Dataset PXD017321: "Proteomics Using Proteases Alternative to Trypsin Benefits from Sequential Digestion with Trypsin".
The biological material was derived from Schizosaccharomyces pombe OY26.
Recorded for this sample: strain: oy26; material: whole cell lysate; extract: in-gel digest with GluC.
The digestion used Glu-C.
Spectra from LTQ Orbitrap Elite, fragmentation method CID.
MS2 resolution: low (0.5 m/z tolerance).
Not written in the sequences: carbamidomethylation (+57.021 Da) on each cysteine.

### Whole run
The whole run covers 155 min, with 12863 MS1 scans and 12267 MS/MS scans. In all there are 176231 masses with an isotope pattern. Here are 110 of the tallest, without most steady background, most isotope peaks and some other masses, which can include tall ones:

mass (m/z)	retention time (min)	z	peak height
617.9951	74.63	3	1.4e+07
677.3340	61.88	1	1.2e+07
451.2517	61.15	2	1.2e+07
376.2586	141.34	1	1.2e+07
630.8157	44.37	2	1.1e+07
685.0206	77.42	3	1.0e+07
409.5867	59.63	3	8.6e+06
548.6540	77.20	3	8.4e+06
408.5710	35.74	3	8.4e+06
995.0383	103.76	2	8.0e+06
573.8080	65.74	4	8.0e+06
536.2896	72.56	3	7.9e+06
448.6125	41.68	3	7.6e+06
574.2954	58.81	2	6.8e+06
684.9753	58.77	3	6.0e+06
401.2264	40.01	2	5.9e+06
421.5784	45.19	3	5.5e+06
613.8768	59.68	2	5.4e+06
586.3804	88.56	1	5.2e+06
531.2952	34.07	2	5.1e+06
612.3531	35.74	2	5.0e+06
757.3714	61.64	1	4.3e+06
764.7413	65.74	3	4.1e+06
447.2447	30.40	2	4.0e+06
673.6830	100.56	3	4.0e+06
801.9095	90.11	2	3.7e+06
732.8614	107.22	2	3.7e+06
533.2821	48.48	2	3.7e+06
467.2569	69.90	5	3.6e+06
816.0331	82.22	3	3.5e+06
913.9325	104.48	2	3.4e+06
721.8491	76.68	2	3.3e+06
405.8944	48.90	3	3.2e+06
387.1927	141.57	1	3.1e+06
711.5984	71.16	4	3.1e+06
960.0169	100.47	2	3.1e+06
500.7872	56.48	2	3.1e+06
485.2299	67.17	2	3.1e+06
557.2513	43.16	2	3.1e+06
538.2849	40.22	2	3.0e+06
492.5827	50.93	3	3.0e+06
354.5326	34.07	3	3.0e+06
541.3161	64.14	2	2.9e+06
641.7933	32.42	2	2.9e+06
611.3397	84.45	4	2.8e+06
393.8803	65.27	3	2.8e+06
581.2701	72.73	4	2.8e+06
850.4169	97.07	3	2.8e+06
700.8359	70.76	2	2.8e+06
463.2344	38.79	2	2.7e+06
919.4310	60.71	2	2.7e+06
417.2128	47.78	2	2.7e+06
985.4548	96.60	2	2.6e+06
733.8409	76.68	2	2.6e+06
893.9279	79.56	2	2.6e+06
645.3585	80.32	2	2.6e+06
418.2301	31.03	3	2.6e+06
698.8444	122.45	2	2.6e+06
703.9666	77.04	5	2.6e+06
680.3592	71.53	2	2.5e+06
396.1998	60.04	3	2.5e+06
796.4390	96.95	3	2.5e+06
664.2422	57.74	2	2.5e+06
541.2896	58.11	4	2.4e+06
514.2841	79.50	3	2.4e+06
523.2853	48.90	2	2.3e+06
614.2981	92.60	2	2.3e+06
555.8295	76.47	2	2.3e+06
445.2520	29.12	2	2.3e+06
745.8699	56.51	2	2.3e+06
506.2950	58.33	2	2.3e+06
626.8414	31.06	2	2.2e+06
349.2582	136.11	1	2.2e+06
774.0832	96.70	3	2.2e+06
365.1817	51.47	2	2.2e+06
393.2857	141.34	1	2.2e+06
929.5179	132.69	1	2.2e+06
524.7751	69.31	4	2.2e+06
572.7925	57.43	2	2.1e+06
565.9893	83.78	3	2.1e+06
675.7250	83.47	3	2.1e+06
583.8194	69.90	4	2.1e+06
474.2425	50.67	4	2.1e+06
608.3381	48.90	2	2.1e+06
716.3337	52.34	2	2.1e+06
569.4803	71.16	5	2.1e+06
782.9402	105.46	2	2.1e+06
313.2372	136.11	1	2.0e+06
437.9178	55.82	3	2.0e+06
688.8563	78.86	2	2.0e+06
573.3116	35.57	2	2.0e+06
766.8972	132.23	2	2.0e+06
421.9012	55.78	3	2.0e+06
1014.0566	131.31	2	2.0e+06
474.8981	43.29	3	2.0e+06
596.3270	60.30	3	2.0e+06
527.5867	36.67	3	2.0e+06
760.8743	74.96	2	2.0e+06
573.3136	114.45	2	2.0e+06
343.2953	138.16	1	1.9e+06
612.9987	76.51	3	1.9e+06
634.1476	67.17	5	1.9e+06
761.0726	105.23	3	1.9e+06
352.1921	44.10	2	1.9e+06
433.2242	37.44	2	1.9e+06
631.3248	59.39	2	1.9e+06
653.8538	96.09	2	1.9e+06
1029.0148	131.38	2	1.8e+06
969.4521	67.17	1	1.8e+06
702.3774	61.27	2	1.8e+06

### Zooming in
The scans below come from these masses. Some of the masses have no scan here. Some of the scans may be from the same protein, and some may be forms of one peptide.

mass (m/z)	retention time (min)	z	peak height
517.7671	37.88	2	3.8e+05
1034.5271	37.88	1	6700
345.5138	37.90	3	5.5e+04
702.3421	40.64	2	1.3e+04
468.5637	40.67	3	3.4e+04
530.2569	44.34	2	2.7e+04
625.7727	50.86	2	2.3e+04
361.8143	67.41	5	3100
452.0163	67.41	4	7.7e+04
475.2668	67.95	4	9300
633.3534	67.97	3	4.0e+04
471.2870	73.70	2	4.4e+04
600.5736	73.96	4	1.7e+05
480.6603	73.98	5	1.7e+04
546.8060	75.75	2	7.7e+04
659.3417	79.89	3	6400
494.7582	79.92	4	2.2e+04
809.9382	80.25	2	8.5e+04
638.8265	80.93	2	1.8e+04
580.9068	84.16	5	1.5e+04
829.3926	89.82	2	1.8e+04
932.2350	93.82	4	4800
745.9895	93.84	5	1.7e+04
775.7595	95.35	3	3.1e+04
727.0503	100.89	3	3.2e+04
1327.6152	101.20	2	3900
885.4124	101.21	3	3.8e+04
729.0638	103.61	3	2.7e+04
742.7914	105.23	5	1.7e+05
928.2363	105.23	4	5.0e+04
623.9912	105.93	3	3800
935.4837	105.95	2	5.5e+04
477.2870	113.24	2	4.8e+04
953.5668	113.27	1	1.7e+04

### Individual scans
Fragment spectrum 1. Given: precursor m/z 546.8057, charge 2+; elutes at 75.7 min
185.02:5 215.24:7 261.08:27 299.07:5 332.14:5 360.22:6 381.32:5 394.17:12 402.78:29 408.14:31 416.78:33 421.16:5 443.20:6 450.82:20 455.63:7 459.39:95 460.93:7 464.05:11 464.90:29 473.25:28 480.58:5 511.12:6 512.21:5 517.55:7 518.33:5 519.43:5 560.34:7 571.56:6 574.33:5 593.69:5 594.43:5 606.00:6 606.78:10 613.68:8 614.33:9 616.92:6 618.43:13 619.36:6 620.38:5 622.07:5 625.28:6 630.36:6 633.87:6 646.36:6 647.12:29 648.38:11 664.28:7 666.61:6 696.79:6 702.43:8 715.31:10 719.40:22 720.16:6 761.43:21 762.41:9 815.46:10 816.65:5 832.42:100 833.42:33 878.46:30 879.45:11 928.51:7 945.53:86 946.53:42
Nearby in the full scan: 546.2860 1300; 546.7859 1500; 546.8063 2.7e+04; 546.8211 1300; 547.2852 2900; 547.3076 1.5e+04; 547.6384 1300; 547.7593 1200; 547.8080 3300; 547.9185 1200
Ions assigned:
* 215.24 = b(2)
* 261.08 = y(2)
* 332.14 = y(3)
* 360.22 = b(3)-18
* 416.78 = b(7)^2
* 473.25 = b(8)^2
* 630.36 = b(5)-17
* 715.31 = y(6)
* 761.43 = b(6)
* 762.41 = b(6) M+1
* 815.46 = b(7)-17
* 816.65 = b(7)-17 M+1
* 832.42 = b(7)
* 833.42 = b(7) M+1
* 878.46 = y(7)
* 879.45 = y(7) M+1
* 928.51 = b(8)-17
* 945.53 = b(8)
* 946.53 = b(8) M+1
Peptide call: ITYRLNALE [95%]
From: Protein phosphatase PP2A regulatory subunit A (paa1, Q9UT08)

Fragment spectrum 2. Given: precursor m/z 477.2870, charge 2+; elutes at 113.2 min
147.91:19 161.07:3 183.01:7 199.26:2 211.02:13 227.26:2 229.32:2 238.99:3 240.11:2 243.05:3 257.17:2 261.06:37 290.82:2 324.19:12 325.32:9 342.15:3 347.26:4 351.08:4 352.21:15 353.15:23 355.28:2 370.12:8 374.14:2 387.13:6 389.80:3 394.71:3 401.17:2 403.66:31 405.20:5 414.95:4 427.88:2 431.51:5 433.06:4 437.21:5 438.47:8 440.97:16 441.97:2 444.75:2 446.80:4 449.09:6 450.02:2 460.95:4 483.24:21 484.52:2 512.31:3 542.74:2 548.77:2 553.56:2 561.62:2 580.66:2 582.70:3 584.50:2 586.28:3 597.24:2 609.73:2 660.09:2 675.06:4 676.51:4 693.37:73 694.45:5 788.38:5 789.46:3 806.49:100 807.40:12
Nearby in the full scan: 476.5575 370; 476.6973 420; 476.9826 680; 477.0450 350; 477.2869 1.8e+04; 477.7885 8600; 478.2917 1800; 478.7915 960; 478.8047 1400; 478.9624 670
Ions assigned:
* 147.91 = y(1)
* 238.99 = b(2)-18
* 243.05 = y(2)-18
* 257.17 = b(2)
* 261.06 = y(2)
* 342.15 = a(3)
* 352.21 = b(3)-18
* 353.15 = b(3)-17
* 370.12 = b(3)
* 374.14 = y(3)
* 483.24 = b(4)
* 693.37 = b(6)
* 694.45 = b(6) M+1
* 788.38 = b(7)-18
* 806.49 = b(7)
Peptide call: QQIIPLLE [99%]
From: Protein phosphatase PP2A regulatory subunit A (paa1, Q9UT08)

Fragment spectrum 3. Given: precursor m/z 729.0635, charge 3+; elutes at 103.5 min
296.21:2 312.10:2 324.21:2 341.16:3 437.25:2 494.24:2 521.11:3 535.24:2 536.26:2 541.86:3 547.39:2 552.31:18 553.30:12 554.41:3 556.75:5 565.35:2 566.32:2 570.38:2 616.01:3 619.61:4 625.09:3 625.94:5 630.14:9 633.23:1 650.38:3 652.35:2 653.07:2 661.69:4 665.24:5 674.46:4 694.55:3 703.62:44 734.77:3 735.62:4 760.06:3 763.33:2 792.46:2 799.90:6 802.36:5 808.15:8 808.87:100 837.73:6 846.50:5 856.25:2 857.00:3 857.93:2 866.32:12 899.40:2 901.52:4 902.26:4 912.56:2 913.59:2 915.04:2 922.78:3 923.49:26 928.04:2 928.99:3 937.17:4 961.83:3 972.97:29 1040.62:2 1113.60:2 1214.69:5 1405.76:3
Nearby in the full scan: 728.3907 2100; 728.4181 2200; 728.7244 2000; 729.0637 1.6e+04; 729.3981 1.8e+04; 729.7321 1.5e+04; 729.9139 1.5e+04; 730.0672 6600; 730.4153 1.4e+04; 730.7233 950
Ions assigned:
* 341.16 = b(3)
* 547.39 = y(5)-18
* 552.31 = b(5)-18
* 565.35 = y(5)
* 650.38 = b(6)-17
* 703.62 = y(12)^2
* 760.06 = y(13)^2
* 808.87 = y(14)^2
* 846.50 = b(15)^2
* 857.00 = y(15)-18^2
* 866.32 = y(15)^2
* 901.52 = b(16)-18^2
* 972.97 = y(17)^2
* 1405.76 = y(12)
Peptide call: QLVNDPIPNIRFNVAKAFE [90%]
From: Protein phosphatase PP2A regulatory subunit A (paa1, Q9UT08)

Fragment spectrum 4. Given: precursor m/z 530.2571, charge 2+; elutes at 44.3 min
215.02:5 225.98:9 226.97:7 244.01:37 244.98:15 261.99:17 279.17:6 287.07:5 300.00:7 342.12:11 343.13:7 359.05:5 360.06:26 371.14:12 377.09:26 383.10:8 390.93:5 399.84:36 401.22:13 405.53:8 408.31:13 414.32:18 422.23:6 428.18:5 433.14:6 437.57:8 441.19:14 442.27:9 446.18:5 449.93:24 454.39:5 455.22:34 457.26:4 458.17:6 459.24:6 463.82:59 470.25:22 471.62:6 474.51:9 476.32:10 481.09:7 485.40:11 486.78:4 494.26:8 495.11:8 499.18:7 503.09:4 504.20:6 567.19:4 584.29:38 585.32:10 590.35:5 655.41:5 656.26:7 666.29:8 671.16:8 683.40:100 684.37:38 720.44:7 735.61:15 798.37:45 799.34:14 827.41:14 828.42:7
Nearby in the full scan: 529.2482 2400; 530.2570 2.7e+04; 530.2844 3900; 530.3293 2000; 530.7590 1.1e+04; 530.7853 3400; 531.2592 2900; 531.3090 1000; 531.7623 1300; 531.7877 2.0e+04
Ions assigned:
* 215.02 = b(2)
* 244.01 = y(2)-18
* 261.99 = y(2)
* 342.12 = b(6)^2
* 359.05 = y(3)-18
* 360.06 = y(3)-17
* 371.14 = b(3)
* 377.09 = y(3)
* 399.84 = b(7)^2
* 414.32 = y(7)-18^2
* 458.17 = y(4)-18
* 463.82 = b(8)^2
* 470.25 = b(4)
* 567.19 = b(5)-17
* 584.29 = b(5)
* 585.32 = b(5) M+1
* 590.35 = y(5)
* 666.29 = b(6)-17
* 683.40 = b(6)
* 684.37 = b(6) M+1
* 798.37 = b(7)
* 799.34 = b(7) M+1
* 827.41 = y(7)-18
Peptide call: VDRVNVDQD [99%]
From: Small ribosomal subunit protein eS17A (rps1701, O42984)

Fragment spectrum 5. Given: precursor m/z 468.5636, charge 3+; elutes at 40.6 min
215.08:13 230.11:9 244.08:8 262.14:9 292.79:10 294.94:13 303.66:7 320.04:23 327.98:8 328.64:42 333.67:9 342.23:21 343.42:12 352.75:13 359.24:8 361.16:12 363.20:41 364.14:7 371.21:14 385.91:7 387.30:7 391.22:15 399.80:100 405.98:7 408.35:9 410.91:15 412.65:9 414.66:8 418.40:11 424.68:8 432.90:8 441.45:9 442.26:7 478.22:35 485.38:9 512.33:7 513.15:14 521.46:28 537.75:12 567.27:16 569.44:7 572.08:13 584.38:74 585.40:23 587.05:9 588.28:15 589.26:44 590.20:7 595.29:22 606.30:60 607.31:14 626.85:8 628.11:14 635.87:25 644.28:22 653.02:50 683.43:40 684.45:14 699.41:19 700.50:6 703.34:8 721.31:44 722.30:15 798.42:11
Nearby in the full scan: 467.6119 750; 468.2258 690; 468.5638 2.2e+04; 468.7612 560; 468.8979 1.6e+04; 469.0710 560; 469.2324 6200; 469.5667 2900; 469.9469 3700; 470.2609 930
Relative to scan 4, the neutral mass is about 344.17 Da heavier. The peaks in common include that scan's b(2), b(3), b(5), b(6), b(6)^2, b(7) and b(7)^2. Shifted by that mass, divided by the ion's charge: scan 4's b(8)^2 to 635.87 (b(11)^2 here), y(2) to 606.30 (y(5) here), y(3) to 721.31 (y(6) here).
Ions assigned:
* 215.08 = b(2)
* 244.08 = y(2)-18
* 262.14 = y(2)
* 292.79 = b(5)^2
* 303.66 = y(5)^2
* 342.23 = b(6)^2
* 361.16 = y(6)^2
* 363.20 = y(3)
* 364.14 = y(3) M+1
* 371.21 = b(3)
* 399.80 = b(7)^2
* 410.91 = y(7)^2
* 478.22 = y(4)
* 512.33 = b(9)-18^2
* 521.46 = b(9)^2
* 567.27 = b(5)-17
* 572.08 = b(10)^2
* 584.38 = b(5)
* 585.40 = b(5) M+1
* 588.28 = y(5)-18
* 589.26 = y(5)-17
* 590.20 = y(5)-17 M+1
* 595.29 = y(10)^2
* 606.30 = y(5)
* 607.31 = y(5) M+1
* 635.87 = b(11)^2
* 653.02 = y(11)^2
* 683.43 = b(6)
* 684.45 = b(6) M+1
* 703.34 = y(6)-18
* 721.31 = y(6)
* 722.30 = y(6) M+1
* 798.42 = b(7)
Peptide call: VDRVNVDQDTKD [99%]
From: Small ribosomal subunit protein eS17A (rps1701, O42984)

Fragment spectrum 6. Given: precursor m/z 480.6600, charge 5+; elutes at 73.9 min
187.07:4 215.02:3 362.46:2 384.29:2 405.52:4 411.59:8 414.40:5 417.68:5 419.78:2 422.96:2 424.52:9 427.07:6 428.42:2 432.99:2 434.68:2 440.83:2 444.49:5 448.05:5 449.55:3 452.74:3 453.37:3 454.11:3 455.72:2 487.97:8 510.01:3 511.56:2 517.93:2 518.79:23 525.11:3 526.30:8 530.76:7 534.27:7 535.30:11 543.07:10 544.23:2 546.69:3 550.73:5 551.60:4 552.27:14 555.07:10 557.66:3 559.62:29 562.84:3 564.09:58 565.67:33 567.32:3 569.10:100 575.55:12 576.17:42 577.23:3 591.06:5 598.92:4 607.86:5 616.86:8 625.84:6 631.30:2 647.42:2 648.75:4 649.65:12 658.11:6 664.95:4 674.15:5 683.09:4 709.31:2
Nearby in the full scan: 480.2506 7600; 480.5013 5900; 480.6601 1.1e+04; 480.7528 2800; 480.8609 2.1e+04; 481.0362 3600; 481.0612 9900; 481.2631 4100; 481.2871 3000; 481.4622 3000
Ions assigned:
* 518.79 = b(8)^2
* 535.30 = b(4)-17
* 543.07 = y(9)-18^2
* 552.27 = b(4)
* 576.17 = b(9)^2
* 631.30 = y(5)
* 649.65 = b(10)^2
Peptide call: KYYPRLTLDFQTNKRIVDE [85%]
From: Small ribosomal subunit protein eS17A (rps1701, O42984) (or a close relative)

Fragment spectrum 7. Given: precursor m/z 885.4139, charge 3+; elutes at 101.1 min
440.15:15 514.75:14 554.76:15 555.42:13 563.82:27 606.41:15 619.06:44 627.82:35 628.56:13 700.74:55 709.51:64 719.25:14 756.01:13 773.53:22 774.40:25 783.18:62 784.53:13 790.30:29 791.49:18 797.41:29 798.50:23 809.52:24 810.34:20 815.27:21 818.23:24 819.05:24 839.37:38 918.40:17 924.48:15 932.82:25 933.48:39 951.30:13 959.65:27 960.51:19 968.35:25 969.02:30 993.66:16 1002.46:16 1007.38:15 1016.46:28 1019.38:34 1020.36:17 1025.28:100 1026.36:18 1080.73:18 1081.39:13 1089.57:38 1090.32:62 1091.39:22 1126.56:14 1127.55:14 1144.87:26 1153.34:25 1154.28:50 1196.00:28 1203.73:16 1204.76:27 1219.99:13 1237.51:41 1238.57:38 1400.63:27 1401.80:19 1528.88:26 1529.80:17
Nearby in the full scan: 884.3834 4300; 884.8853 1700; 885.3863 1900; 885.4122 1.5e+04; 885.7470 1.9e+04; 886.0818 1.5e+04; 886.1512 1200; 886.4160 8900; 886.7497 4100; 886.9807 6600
Ions assigned:
* 563.82 = b(10)^2
* 627.82 = b(11)^2
* 709.51 = b(12)^2
* 719.25 = y(6)
* 783.18 = b(13)^2
* 790.30 = y(7)
* 791.49 = y(7) M+1
* 797.41 = b(7)-18
* 809.52 = b(14)-18^2
* 815.27 = b(7)
* 818.23 = b(14)^2
* 918.40 = y(8)
* 932.82 = b(16)^2
* 959.65 = b(17)-18^2
* 968.35 = b(17)^2
* 1019.38 = y(9)
* 1020.36 = y(9) M+1
* 1025.28 = b(18)^2
* 1089.57 = b(19)^2
* 1090.32 = y(10)
* 1091.39 = y(10) M+1
* 1126.56 = b(10)
* 1237.51 = y(11)
* 1238.57 = y(11) M+1
* 1400.63 = y(12)
* 1401.80 = y(12) M+1
Peptide call: QLTKDNDPDVQYFATQALEQTND [99%]
From: Protein phosphatase PP2A regulatory subunit A (paa1, Q9UT08)

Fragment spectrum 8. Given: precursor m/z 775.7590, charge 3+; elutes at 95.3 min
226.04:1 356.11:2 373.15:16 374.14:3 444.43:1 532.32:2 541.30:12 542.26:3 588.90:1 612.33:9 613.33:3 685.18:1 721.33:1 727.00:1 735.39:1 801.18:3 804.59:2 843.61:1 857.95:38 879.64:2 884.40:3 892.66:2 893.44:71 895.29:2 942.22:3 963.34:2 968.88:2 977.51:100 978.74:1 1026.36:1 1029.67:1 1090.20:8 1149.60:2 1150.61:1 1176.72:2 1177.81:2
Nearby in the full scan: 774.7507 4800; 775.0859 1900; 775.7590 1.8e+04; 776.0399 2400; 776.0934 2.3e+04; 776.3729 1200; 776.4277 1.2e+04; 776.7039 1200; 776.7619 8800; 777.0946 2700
Ions assigned:
* 373.15 = y(3)
* 374.14 = y(3) M+1
* 541.30 = y(5)
* 542.26 = y(5) M+1
* 612.33 = y(6)
* 801.18 = b(14)^2
* 857.95 = b(15)^2
* 893.44 = b(16)^2
* 977.51 = y(18)^2 or b(18)^2
* 1149.60 = b(10)
* 1150.61 = b(10) M+1
* 1176.72 = y(11)
* 1177.81 = y(11) M+1
Peptide call: MLKSLGYDQIPVRVLAPAPQE [90%]
From: Small ribosomal subunit protein eS17A (rps1701, O42984)

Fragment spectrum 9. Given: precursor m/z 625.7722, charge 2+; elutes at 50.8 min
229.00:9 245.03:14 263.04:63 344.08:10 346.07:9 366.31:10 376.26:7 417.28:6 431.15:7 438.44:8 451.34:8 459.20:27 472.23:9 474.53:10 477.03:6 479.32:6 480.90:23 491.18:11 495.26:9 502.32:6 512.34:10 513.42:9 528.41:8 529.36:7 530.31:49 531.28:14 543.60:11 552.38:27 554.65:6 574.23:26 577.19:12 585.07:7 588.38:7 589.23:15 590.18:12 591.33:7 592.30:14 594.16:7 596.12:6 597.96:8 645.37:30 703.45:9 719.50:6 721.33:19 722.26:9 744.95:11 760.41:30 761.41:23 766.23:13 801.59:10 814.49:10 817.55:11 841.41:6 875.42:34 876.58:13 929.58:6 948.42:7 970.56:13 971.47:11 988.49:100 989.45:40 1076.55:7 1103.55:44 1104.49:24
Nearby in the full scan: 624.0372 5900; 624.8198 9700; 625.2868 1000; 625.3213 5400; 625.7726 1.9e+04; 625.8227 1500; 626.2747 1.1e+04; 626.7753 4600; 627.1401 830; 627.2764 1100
Ions assigned:
* 263.04 = y(2)
* 376.26 = y(3)
* 417.28 = b(4)
* 491.18 = y(4)
* 502.32 = a(5)
* 512.34 = b(5)-18
* 530.31 = b(5)
* 531.28 = b(5) M+1
* 552.38 = b(10)^2
* 588.38 = y(5)-18
* 645.37 = b(6)
* 721.33 = y(6)
* 722.26 = y(6) M+1
* 760.41 = b(7)
* 875.42 = b(8)
* 876.58 = b(8) M+1
* 948.42 = y(8)
* 970.56 = b(9)-18
* 988.49 = b(9)
* 989.45 = b(9) M+1
* 1076.55 = y(9)
* 1103.55 = b(10)
* 1104.49 = b(10) M+1
Peptide call: SSKNIDDDIDE [99%]
From: Ribosome quality control complex subunit 1 (rqc1, O13796)

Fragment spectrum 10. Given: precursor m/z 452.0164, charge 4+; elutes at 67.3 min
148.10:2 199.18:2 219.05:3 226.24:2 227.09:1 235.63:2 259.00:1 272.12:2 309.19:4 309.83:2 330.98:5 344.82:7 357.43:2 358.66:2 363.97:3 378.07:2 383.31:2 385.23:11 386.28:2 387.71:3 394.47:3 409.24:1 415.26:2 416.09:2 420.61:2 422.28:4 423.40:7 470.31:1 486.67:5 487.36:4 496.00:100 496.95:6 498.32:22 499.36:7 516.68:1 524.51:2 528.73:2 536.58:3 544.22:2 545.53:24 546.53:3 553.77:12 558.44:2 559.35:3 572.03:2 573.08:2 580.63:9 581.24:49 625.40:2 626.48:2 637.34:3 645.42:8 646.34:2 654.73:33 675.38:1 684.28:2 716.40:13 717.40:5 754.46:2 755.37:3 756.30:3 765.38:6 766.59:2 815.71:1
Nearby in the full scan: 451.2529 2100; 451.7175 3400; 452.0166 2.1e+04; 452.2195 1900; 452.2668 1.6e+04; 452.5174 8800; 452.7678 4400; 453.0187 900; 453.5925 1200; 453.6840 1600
Ions assigned:
* 148.10 = y(1)
* 272.12 = b(2)
* 385.23 = b(3)
* 386.28 = b(3) M+1
* 496.00 = y(8)^2
* 498.32 = b(4)
* 499.36 = b(4) M+1
* 545.53 = y(9)^2
* 553.77 = b(14)^3
* 581.24 = y(10)^2
* 637.34 = y(5)
* 645.42 = b(5)
* 646.34 = b(5) M+1
* 654.73 = y(11)^2
* 716.40 = b(6)
* 717.40 = b(6) M+1
* 765.38 = y(6)
Peptide call: DRLLFAVPKKGRLYE [99%]
From: ATP phosphoribosyltransferase (his1, P40373)

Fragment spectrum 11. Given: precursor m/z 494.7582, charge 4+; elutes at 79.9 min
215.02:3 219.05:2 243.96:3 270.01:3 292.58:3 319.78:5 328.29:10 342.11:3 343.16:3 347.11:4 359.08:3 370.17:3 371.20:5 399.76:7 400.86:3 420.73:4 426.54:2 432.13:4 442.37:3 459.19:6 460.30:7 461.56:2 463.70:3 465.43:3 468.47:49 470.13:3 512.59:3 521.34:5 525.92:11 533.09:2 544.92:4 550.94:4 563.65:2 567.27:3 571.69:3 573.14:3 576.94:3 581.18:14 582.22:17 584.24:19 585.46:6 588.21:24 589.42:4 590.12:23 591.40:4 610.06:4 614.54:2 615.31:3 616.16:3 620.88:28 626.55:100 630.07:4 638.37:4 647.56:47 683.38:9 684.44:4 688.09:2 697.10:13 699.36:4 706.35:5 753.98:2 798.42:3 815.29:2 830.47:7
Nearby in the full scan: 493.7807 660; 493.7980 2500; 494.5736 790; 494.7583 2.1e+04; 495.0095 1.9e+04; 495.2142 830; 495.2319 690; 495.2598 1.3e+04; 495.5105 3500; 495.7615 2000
Against scan 5, this peptide measures about 572.33 Da heavier. The peaks in common include that scan's b(2), b(3), b(5), b(6) and b(7). Moved by the same mass, divided by the ion's charge: scan 5's y(5)^2 to 590.12 (y(10)^2 here), y(6)^2 to 647.56 (y(11)^2 here), y(7)^2 to 697.10 (y(12)^2 here).
Ions assigned:
* 215.02 = b(2)
* 219.05 = y(2)
* 371.20 = b(3)
* 460.30 = y(4)
* 463.70 = b(8)^2
* 468.47 = y(8)^2
* 525.92 = y(9)^2
* 567.27 = b(5)-17
* 584.24 = b(5)
* 588.21 = y(15)^3
* 590.12 = y(10)^2
* 591.40 = y(5)
* 626.55 = y(16)^3
* 647.56 = y(11)^2
* 683.38 = b(6)
* 684.44 = b(6) M+1
* 697.10 = y(12)^2
* 706.35 = y(6)
* 798.42 = b(7)
Peptide call: VDRVNVDQDTKDMLKSL [99%]
From: Small ribosomal subunit protein eS17A (rps1701, O42984)

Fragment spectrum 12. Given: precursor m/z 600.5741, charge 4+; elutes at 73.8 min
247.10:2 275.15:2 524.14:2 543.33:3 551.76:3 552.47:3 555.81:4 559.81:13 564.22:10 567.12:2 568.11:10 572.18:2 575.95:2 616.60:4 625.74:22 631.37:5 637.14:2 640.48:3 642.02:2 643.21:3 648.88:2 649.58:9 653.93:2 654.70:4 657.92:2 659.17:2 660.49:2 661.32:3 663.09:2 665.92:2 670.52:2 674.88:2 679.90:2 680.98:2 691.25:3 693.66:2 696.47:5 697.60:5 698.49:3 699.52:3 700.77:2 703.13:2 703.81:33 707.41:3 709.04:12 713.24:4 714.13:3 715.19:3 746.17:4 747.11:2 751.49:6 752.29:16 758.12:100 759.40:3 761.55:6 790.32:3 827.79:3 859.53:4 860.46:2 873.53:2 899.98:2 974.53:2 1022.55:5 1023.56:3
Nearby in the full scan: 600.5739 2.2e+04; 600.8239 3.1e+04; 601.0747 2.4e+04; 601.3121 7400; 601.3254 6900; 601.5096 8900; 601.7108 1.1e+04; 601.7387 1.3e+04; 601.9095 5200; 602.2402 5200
Ions assigned:
* 551.76 = y(9)^2
* 625.74 = y(10)^2
* 631.37 = y(5)
* 649.58 = b(10)^2
* 703.81 = y(17)^3
* 758.12 = y(18)^3
* 759.40 = y(6)
* 873.53 = y(7)
* 974.53 = y(8)
Peptide call: KYYPRLTLDFQTNKRIVDE [99%]
From: Small ribosomal subunit protein eS17A (rps1701, O42984) (or a close relative)

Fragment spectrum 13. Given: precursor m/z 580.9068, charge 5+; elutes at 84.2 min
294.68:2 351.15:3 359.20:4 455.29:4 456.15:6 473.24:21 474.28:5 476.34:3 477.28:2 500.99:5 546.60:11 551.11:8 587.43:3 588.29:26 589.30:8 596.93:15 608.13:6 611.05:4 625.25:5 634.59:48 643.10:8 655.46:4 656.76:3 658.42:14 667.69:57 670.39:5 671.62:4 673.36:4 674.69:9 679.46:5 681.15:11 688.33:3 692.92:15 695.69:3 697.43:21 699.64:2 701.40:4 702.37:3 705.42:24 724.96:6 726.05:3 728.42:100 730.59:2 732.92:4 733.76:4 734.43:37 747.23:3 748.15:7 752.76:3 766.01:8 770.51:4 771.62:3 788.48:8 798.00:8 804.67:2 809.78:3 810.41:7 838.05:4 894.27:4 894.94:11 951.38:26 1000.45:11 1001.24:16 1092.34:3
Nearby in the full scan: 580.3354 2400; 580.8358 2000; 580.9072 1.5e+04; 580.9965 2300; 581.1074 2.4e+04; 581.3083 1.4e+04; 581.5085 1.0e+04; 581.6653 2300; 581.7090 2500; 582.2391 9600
Ions assigned:
* 359.20 = y(3)
* 455.29 = y(4)-18
* 473.24 = y(4)
* 474.28 = y(4) M+1
* 551.11 = b(10)^2
* 588.29 = y(5)
* 589.30 = y(5) M+1
* 596.93 = b(16)^3
* 634.59 = b(17)^3
* 667.69 = b(18)^3
* 701.40 = y(6)
* 705.42 = b(19)^3
* 734.43 = b(20)^3
* 788.48 = y(7)
* 838.05 = b(15)^2
* 894.94 = b(16)^2
* 951.38 = b(17)^2
* 1000.45 = y(9) or b(18)^2
Peptide call: VAQVMDKLSQNHAHDILVLSIDNSRP [99%]
From: ATP phosphoribosyltransferase (his1, P40373)

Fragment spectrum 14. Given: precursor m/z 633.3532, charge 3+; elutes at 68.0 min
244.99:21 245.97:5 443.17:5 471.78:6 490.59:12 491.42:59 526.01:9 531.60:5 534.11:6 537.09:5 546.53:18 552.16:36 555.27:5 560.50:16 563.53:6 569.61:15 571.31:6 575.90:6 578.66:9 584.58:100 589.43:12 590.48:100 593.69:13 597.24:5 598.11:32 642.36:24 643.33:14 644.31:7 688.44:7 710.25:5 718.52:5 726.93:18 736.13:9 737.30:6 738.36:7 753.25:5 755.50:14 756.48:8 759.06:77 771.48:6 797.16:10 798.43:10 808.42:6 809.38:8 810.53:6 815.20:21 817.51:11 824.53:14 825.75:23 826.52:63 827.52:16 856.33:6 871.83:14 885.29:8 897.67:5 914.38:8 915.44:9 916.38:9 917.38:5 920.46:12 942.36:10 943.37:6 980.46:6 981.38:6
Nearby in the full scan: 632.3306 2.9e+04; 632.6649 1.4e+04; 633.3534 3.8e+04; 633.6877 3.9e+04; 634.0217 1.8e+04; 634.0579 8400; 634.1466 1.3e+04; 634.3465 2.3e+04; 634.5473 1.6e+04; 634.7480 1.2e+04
Ions assigned:
* 244.99 = y(2)-18
* 571.31 = b(5)
* 584.58 = b(16)^3
* 642.36 = b(6)
* 738.36 = b(7)-17
* 755.50 = b(7)
* 756.48 = b(7) M+1
* 771.48 = y(14)^2
* 815.20 = y(15)^2
* 826.52 = b(8)
* 827.52 = b(8) M+1
* 871.83 = y(16)^2
Peptide call: RLSTIALALGPERTRDE [90%]
From: Protein phosphatase PP2A regulatory subunit A (paa1, Q9UT08)

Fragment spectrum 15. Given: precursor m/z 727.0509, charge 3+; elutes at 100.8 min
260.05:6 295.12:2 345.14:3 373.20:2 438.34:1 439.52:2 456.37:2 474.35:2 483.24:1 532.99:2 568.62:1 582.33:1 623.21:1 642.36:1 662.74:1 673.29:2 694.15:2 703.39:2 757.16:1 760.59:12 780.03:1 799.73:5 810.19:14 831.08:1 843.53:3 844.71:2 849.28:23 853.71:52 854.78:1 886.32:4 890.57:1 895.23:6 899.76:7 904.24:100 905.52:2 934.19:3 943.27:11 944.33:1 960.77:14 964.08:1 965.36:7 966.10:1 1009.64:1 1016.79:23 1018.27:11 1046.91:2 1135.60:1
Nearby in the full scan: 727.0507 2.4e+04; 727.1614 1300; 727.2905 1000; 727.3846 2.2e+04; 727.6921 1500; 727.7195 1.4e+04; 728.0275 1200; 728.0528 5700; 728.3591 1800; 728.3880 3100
Ions assigned:
* 260.05 = b(3)
* 345.14 = a(4)
* 373.20 = b(4)
* 532.99 = y(9)^2
* 760.59 = y(13)^2
* 799.73 = b(15)^2
* 810.19 = y(14)^2
* 849.28 = b(16)^2
* 853.71 = y(15)^2
* 886.32 = b(9)-17
* 895.23 = y(16)-18^2
* 899.76 = b(17)^2
* 904.24 = y(16)^2
* 934.19 = b(18)-18^2
* 943.27 = b(18)^2
* 960.77 = y(17)^2
* 1016.79 = b(19)^2
* 1018.27 = y(18)^2
Peptide call: SGDITSVDQLVGRRIVTSFE [99%]
From: ATP phosphoribosyltransferase (his1, P40373)

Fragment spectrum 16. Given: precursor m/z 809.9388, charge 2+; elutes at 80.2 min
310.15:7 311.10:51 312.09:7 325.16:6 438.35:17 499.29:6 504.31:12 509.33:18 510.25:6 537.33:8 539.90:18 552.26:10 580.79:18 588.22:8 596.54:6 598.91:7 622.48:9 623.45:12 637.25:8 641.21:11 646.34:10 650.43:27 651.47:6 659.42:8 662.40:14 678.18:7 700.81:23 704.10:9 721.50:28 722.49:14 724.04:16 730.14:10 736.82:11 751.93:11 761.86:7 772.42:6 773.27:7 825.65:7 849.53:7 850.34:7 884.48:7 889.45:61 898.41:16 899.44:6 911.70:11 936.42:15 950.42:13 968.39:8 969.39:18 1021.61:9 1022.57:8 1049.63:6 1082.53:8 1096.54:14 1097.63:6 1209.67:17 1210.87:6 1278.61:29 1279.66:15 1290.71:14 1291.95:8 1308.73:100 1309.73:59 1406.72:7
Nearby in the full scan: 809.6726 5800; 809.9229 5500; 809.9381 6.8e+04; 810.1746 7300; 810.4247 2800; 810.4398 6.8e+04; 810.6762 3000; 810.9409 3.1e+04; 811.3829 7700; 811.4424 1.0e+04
Ions assigned:
* 311.10 = y(2)
* 438.35 = b(4)
* 509.33 = a(5)
* 537.33 = b(5)
* 622.48 = a(6)
* 650.43 = b(6)
* 651.47 = b(6) M+1
* 704.10 = y(14)^2
* 721.50 = b(7)
* 722.49 = b(7) M+1
* 849.53 = b(9)
* 889.45 = b(10)-17
* 898.41 = y(9)
* 899.44 = y(9) M+1
* 969.39 = y(10)
* 1021.61 = b(11)
* 1082.53 = y(11)
* 1209.67 = b(13)
* 1210.87 = b(13) M+1
* 1278.61 = y(13)
* 1279.66 = y(13) M+1
* 1290.71 = b(14)-18
* 1308.73 = b(14)
* 1309.73 = b(14) M+1
* 1406.72 = y(14)
Peptide call: VLKPVLAAGGDSTVYE [99%]
From: Protein phosphatase PP2A regulatory subunit A (paa1, Q9UT08)

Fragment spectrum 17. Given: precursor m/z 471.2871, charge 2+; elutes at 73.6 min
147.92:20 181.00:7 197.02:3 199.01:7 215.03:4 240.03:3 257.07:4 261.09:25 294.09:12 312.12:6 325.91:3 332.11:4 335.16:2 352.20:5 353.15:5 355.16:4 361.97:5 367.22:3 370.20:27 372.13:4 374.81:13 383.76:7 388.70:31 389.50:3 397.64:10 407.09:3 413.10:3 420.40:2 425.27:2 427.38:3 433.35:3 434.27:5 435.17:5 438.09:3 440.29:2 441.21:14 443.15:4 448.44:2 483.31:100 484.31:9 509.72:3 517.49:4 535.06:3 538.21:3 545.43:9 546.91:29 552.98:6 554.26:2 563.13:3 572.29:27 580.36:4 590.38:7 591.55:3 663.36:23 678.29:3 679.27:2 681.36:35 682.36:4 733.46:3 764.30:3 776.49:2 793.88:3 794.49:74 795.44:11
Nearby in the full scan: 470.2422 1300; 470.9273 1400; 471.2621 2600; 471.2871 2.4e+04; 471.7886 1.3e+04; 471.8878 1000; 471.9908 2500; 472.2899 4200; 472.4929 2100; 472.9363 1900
Ions assigned:
* 147.92 = y(1)
* 240.03 = b(2)-17
* 257.07 = b(2)
* 261.09 = y(2)
* 352.20 = b(3)-18
* 370.20 = b(3)
* 388.70 = b(7)-18^2
* 397.64 = b(7)^2
* 441.21 = y(4)-18
* 483.31 = b(4)
* 484.31 = b(4) M+1
* 554.26 = y(5)-18
* 572.29 = y(5)
* 580.36 = b(5)
* 663.36 = b(6)-18
* 681.36 = b(6)
* 682.36 = b(6) M+1
* 776.49 = b(7)-18
* 794.49 = b(7)
Peptide call: KQILPTLE [99%]
From: Protein phosphatase PP2A regulatory subunit A (paa1, Q9UT08)

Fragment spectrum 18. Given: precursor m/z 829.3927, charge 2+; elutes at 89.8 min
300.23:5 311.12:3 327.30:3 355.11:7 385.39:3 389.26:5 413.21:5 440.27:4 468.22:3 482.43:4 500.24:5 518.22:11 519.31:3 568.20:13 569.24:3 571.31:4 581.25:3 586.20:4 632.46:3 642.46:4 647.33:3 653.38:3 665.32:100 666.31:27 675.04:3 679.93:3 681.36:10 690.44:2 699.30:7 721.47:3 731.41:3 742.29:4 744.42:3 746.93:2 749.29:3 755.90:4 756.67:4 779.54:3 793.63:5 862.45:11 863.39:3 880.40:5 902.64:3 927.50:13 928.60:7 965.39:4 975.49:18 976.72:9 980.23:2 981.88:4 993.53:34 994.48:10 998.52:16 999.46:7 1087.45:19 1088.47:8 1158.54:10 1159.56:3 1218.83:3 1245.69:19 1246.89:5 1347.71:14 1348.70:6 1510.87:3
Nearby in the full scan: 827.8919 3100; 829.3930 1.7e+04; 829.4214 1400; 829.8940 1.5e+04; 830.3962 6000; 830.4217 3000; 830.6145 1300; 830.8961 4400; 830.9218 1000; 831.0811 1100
Ions assigned:
* 300.23 = b(3)
* 311.12 = y(2)
* 385.39 = a(4)
* 413.21 = b(4)
* 440.27 = y(3)
* 482.43 = b(5)-18
* 500.24 = b(5)
* 568.20 = y(4)
* 569.24 = y(4) M+1
* 571.31 = b(6)
* 647.33 = y(5)-18
* 665.32 = y(5)
* 666.31 = y(5) M+1
* 679.93 = y(11)^2
* 731.41 = b(7)
* 927.50 = y(7)
* 928.60 = y(7) M+1
* 975.49 = b(9)-18
* 993.53 = b(9)
* 994.48 = b(9) M+1
* 1087.45 = y(8)
* 1088.47 = y(8) M+1
* 1158.54 = y(9)
* 1159.56 = y(9) M+1
* 1245.69 = y(10)
* 1347.71 = b(12)
* 1348.70 = b(12) M+1
* 1510.87 = b(13)
Peptide call: ADLLSACVYPKEYE [99%]
From: Uncharacterized methyltransferase C1B3.06c (SPAC1B3.06c, O13871)

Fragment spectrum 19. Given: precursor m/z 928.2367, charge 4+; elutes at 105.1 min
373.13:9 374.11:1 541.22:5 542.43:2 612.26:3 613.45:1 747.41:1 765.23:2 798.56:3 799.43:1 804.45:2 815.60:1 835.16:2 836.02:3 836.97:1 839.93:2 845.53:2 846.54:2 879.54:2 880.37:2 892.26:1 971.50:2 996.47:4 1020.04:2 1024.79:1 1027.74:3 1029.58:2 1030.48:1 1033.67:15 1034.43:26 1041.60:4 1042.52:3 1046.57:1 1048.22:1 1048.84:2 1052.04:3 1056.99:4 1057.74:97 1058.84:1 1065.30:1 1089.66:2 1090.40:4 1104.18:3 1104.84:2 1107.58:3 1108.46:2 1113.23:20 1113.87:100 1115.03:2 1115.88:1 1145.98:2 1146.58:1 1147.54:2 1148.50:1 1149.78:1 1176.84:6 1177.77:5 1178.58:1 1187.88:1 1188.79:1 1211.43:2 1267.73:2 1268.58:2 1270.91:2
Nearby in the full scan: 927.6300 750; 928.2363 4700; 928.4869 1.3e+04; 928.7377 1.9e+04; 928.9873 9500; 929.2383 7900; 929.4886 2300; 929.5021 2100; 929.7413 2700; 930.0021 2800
Relative to scan 8, the neutral mass is about 1384.66 Da heavier. Recurring here: scan 8's y(3), y(5), y(6) and y(11).
Ions assigned:
* 373.13 = y(3)
* 374.11 = y(3) M+1
* 541.22 = y(5)
* 612.26 = y(6)
* 613.45 = y(6) M+1
* 765.23 = b(20)^3
* 798.56 = b(7)
* 799.43 = b(7) M+1
* 1033.67 = b(27)^3
* 1041.60 = b(9)
* 1042.52 = b(9) M+1
* 1113.23 = b(30)^3
* 1176.84 = y(11)
* 1177.77 = y(11) M+1
* 1267.73 = b(22)^2
Peptide call: VDRVNVDQDTKDMLKSLGYDQIPVRVLAPAPQE [99%]
From: Small ribosomal subunit protein eS17A (rps1701, O42984)

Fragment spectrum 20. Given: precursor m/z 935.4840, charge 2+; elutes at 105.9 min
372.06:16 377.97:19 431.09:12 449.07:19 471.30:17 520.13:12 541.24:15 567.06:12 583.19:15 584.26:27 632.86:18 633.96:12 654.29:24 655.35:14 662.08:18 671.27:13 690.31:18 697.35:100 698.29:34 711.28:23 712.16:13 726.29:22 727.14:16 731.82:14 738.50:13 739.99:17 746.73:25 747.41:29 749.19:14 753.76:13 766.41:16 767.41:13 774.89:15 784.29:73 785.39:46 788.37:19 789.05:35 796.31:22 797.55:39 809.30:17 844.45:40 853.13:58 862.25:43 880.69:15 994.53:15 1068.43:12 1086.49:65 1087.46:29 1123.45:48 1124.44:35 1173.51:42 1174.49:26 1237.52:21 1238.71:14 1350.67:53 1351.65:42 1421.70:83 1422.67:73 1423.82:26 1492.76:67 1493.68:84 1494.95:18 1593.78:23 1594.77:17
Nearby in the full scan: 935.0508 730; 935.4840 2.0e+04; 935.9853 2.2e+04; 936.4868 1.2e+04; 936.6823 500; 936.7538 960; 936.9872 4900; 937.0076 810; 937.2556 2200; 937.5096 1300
Ions assigned:
* 372.06 = b(3)
* 377.97 = y(3)
* 431.09 = y(4)-18
* 449.07 = y(4)
* 471.30 = b(4)
* 520.13 = y(5)
* 584.26 = b(5)
* 697.35 = b(6)
* 698.29 = b(6) M+1
* 747.41 = y(7)
* 766.41 = b(7)-18
* 784.29 = b(7)
* 785.39 = b(7) M+1
* 797.55 = b(15)^2
* 994.53 = b(9)
* 1068.43 = y(10)-18
* 1086.49 = y(10)
* 1087.46 = y(10) M+1
* 1123.45 = b(10)
* 1124.44 = b(10) M+1
* 1173.51 = y(11)
* 1174.49 = y(11) M+1
* 1237.52 = b(11)
* 1238.71 = b(11) M+1
* 1350.67 = b(12)
* 1351.65 = b(12) M+1
* 1421.70 = b(13)
* 1422.67 = b(13) M+1
* 1492.76 = b(14)
* 1593.78 = b(15)
* 1594.77 = b(15) M+1
Peptide call: YAHVLLSPLENLAATEE [99%]
From: Protein phosphatase PP2A regulatory subunit A (paa1, Q9UT08)

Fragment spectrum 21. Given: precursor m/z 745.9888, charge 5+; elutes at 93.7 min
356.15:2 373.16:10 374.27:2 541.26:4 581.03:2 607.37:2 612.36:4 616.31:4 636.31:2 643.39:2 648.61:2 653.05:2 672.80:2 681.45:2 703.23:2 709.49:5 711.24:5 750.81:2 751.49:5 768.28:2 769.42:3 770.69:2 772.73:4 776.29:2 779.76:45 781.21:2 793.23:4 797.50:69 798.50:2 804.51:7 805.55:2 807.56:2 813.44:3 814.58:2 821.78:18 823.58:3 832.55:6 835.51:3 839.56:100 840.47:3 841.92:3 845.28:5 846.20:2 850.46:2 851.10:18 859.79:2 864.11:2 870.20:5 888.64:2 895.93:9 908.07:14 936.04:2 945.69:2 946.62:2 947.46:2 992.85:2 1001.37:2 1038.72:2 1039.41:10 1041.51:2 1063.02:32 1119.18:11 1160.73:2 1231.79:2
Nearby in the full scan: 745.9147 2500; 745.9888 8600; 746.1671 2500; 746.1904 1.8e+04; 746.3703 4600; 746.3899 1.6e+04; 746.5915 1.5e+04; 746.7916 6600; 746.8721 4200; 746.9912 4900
Relative to scan 19, the neutral mass is about 15.99 Da heavier. Recurring here: scan 19's y(3), y(5) and y(6).
Ions assigned:
* 356.15 = y(3)-17
* 373.16 = y(3)
* 374.27 = y(3) M+1
* 541.26 = y(5)
* 612.36 = y(6)
* 709.49 = y(13)^2
* 823.58 = b(14)^2
* 851.10 = b(22)^3
* 895.93 = y(24)^3
* 1063.02 = b(28)^3
Peptide call: VDRVNVDQDTKDM(ox)LKSLGYDQIPVRVLAPAPQE [90%]
From: Small ribosomal subunit protein eS17A (rps1701, O42984)

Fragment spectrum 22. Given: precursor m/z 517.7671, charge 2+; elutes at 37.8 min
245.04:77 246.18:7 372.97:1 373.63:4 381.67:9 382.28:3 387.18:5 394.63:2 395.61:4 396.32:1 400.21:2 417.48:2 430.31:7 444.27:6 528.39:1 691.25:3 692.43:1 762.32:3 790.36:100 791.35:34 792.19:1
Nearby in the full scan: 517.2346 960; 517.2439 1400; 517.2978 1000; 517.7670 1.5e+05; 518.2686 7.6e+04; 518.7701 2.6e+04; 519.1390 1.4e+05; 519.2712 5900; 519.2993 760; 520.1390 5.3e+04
Ions assigned:
* 245.04 = y(2)
* 382.28 = b(3)-18
* 400.21 = b(3)
* 444.27 = b(7)^2
* 691.25 = b(5)
* 692.43 = b(5) M+1
* 762.32 = a(6)
* 790.36 = b(6)
* 791.35 = b(6) M+1
Peptide call: RKDQYVPE [99%]
From: Small ribosomal subunit protein eS17A (rps1701, O42984) (or a close relative)

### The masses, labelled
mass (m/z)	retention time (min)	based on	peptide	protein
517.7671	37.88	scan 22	RKDQYVPE	rps1701 (or a close relative)
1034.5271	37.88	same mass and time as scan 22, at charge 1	RKDQYVPE	rps1701 (or a close relative)
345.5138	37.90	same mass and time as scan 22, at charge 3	RKDQYVPE	rps1701 (or a close relative)
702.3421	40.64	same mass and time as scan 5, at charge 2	VDRVNVDQDTKD	rps1701
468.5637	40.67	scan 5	VDRVNVDQDTKD	rps1701
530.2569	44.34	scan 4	VDRVNVDQD	rps1701
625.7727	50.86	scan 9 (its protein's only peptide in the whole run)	SSKNIDDDIDE	rqc1 (rests on one peptide)
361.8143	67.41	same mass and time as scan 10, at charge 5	DRLLFAVPKKGRLYE	his1
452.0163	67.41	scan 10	DRLLFAVPKKGRLYE	his1
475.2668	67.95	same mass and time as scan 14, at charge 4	RLSTIALALGPERTRDE	paa1
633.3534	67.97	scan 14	RLSTIALALGPERTRDE	paa1
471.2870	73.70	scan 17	KQILPTLE	paa1
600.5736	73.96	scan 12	KYYPRLTLDFQTNKRIVDE	rps1701 (or a close relative)
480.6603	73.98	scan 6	KYYPRLTLDFQTNKRIVDE	rps1701 (or a close relative)
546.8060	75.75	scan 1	ITYRLNALE	paa1
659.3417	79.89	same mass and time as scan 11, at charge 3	VDRVNVDQDTKDMLKSL	rps1701
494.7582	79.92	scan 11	VDRVNVDQDTKDMLKSL	rps1701
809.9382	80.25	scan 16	VLKPVLAAGGDSTVYE	paa1
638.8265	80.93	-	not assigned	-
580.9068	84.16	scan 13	VAQVMDKLSQNHAHDILVLSIDNSRP	his1
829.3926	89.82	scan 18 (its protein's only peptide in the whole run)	ADLLSACVYPKEYE	SPAC1B3.06c (rests on one peptide)
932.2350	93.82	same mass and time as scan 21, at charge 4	VDRVNVDQDTKDM(ox)LKSLGYDQIPVRVLAPAPQE	rps1701
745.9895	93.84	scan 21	VDRVNVDQDTKDM(ox)LKSLGYDQIPVRVLAPAPQE	rps1701
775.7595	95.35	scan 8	MLKSLGYDQIPVRVLAPAPQE	rps1701
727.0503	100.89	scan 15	SGDITSVDQLVGRRIVTSFE	his1
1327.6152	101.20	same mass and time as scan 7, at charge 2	QLTKDNDPDVQYFATQALEQTND	paa1
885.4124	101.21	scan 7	QLTKDNDPDVQYFATQALEQTND	paa1
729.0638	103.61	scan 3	QLVNDPIPNIRFNVAKAFE	paa1
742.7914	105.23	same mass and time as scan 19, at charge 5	VDRVNVDQDTKDMLKSLGYDQIPVRVLAPAPQE	rps1701
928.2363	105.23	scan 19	VDRVNVDQDTKDMLKSLGYDQIPVRVLAPAPQE	rps1701
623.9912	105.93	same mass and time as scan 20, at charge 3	YAHVLLSPLENLAATEE	paa1
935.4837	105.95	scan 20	YAHVLLSPLENLAATEE	paa1
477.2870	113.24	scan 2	QQIIPLLE	paa1
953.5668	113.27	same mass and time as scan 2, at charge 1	QQIIPLLE	paa1

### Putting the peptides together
- Scans 1, 2, 3, 7, 14, 16, 17 and 20: 8 peptides of Protein phosphatase PP2A regulatory subunit A (paa1, Q9UT08). These scans cover residues 25-50, 85-101 and 517-590 of its 590 residues.
- Scans 4, 5, 6, 8, 11, 12, 19, 21 and 22: 7 peptides of Small ribosomal subunit protein eS17A (rps1701, O42984). These scans cover residues 19-37, 80-87 and 93-125 of its 131 residues. 2 of the peptides could also come from a close relative.
- Scans 10, 13 and 15: 3 peptides of ATP phosphoribosyltransferase (his1, P40373). These scans cover residues 9-23, 114-133 and 285-310 of its 310 residues.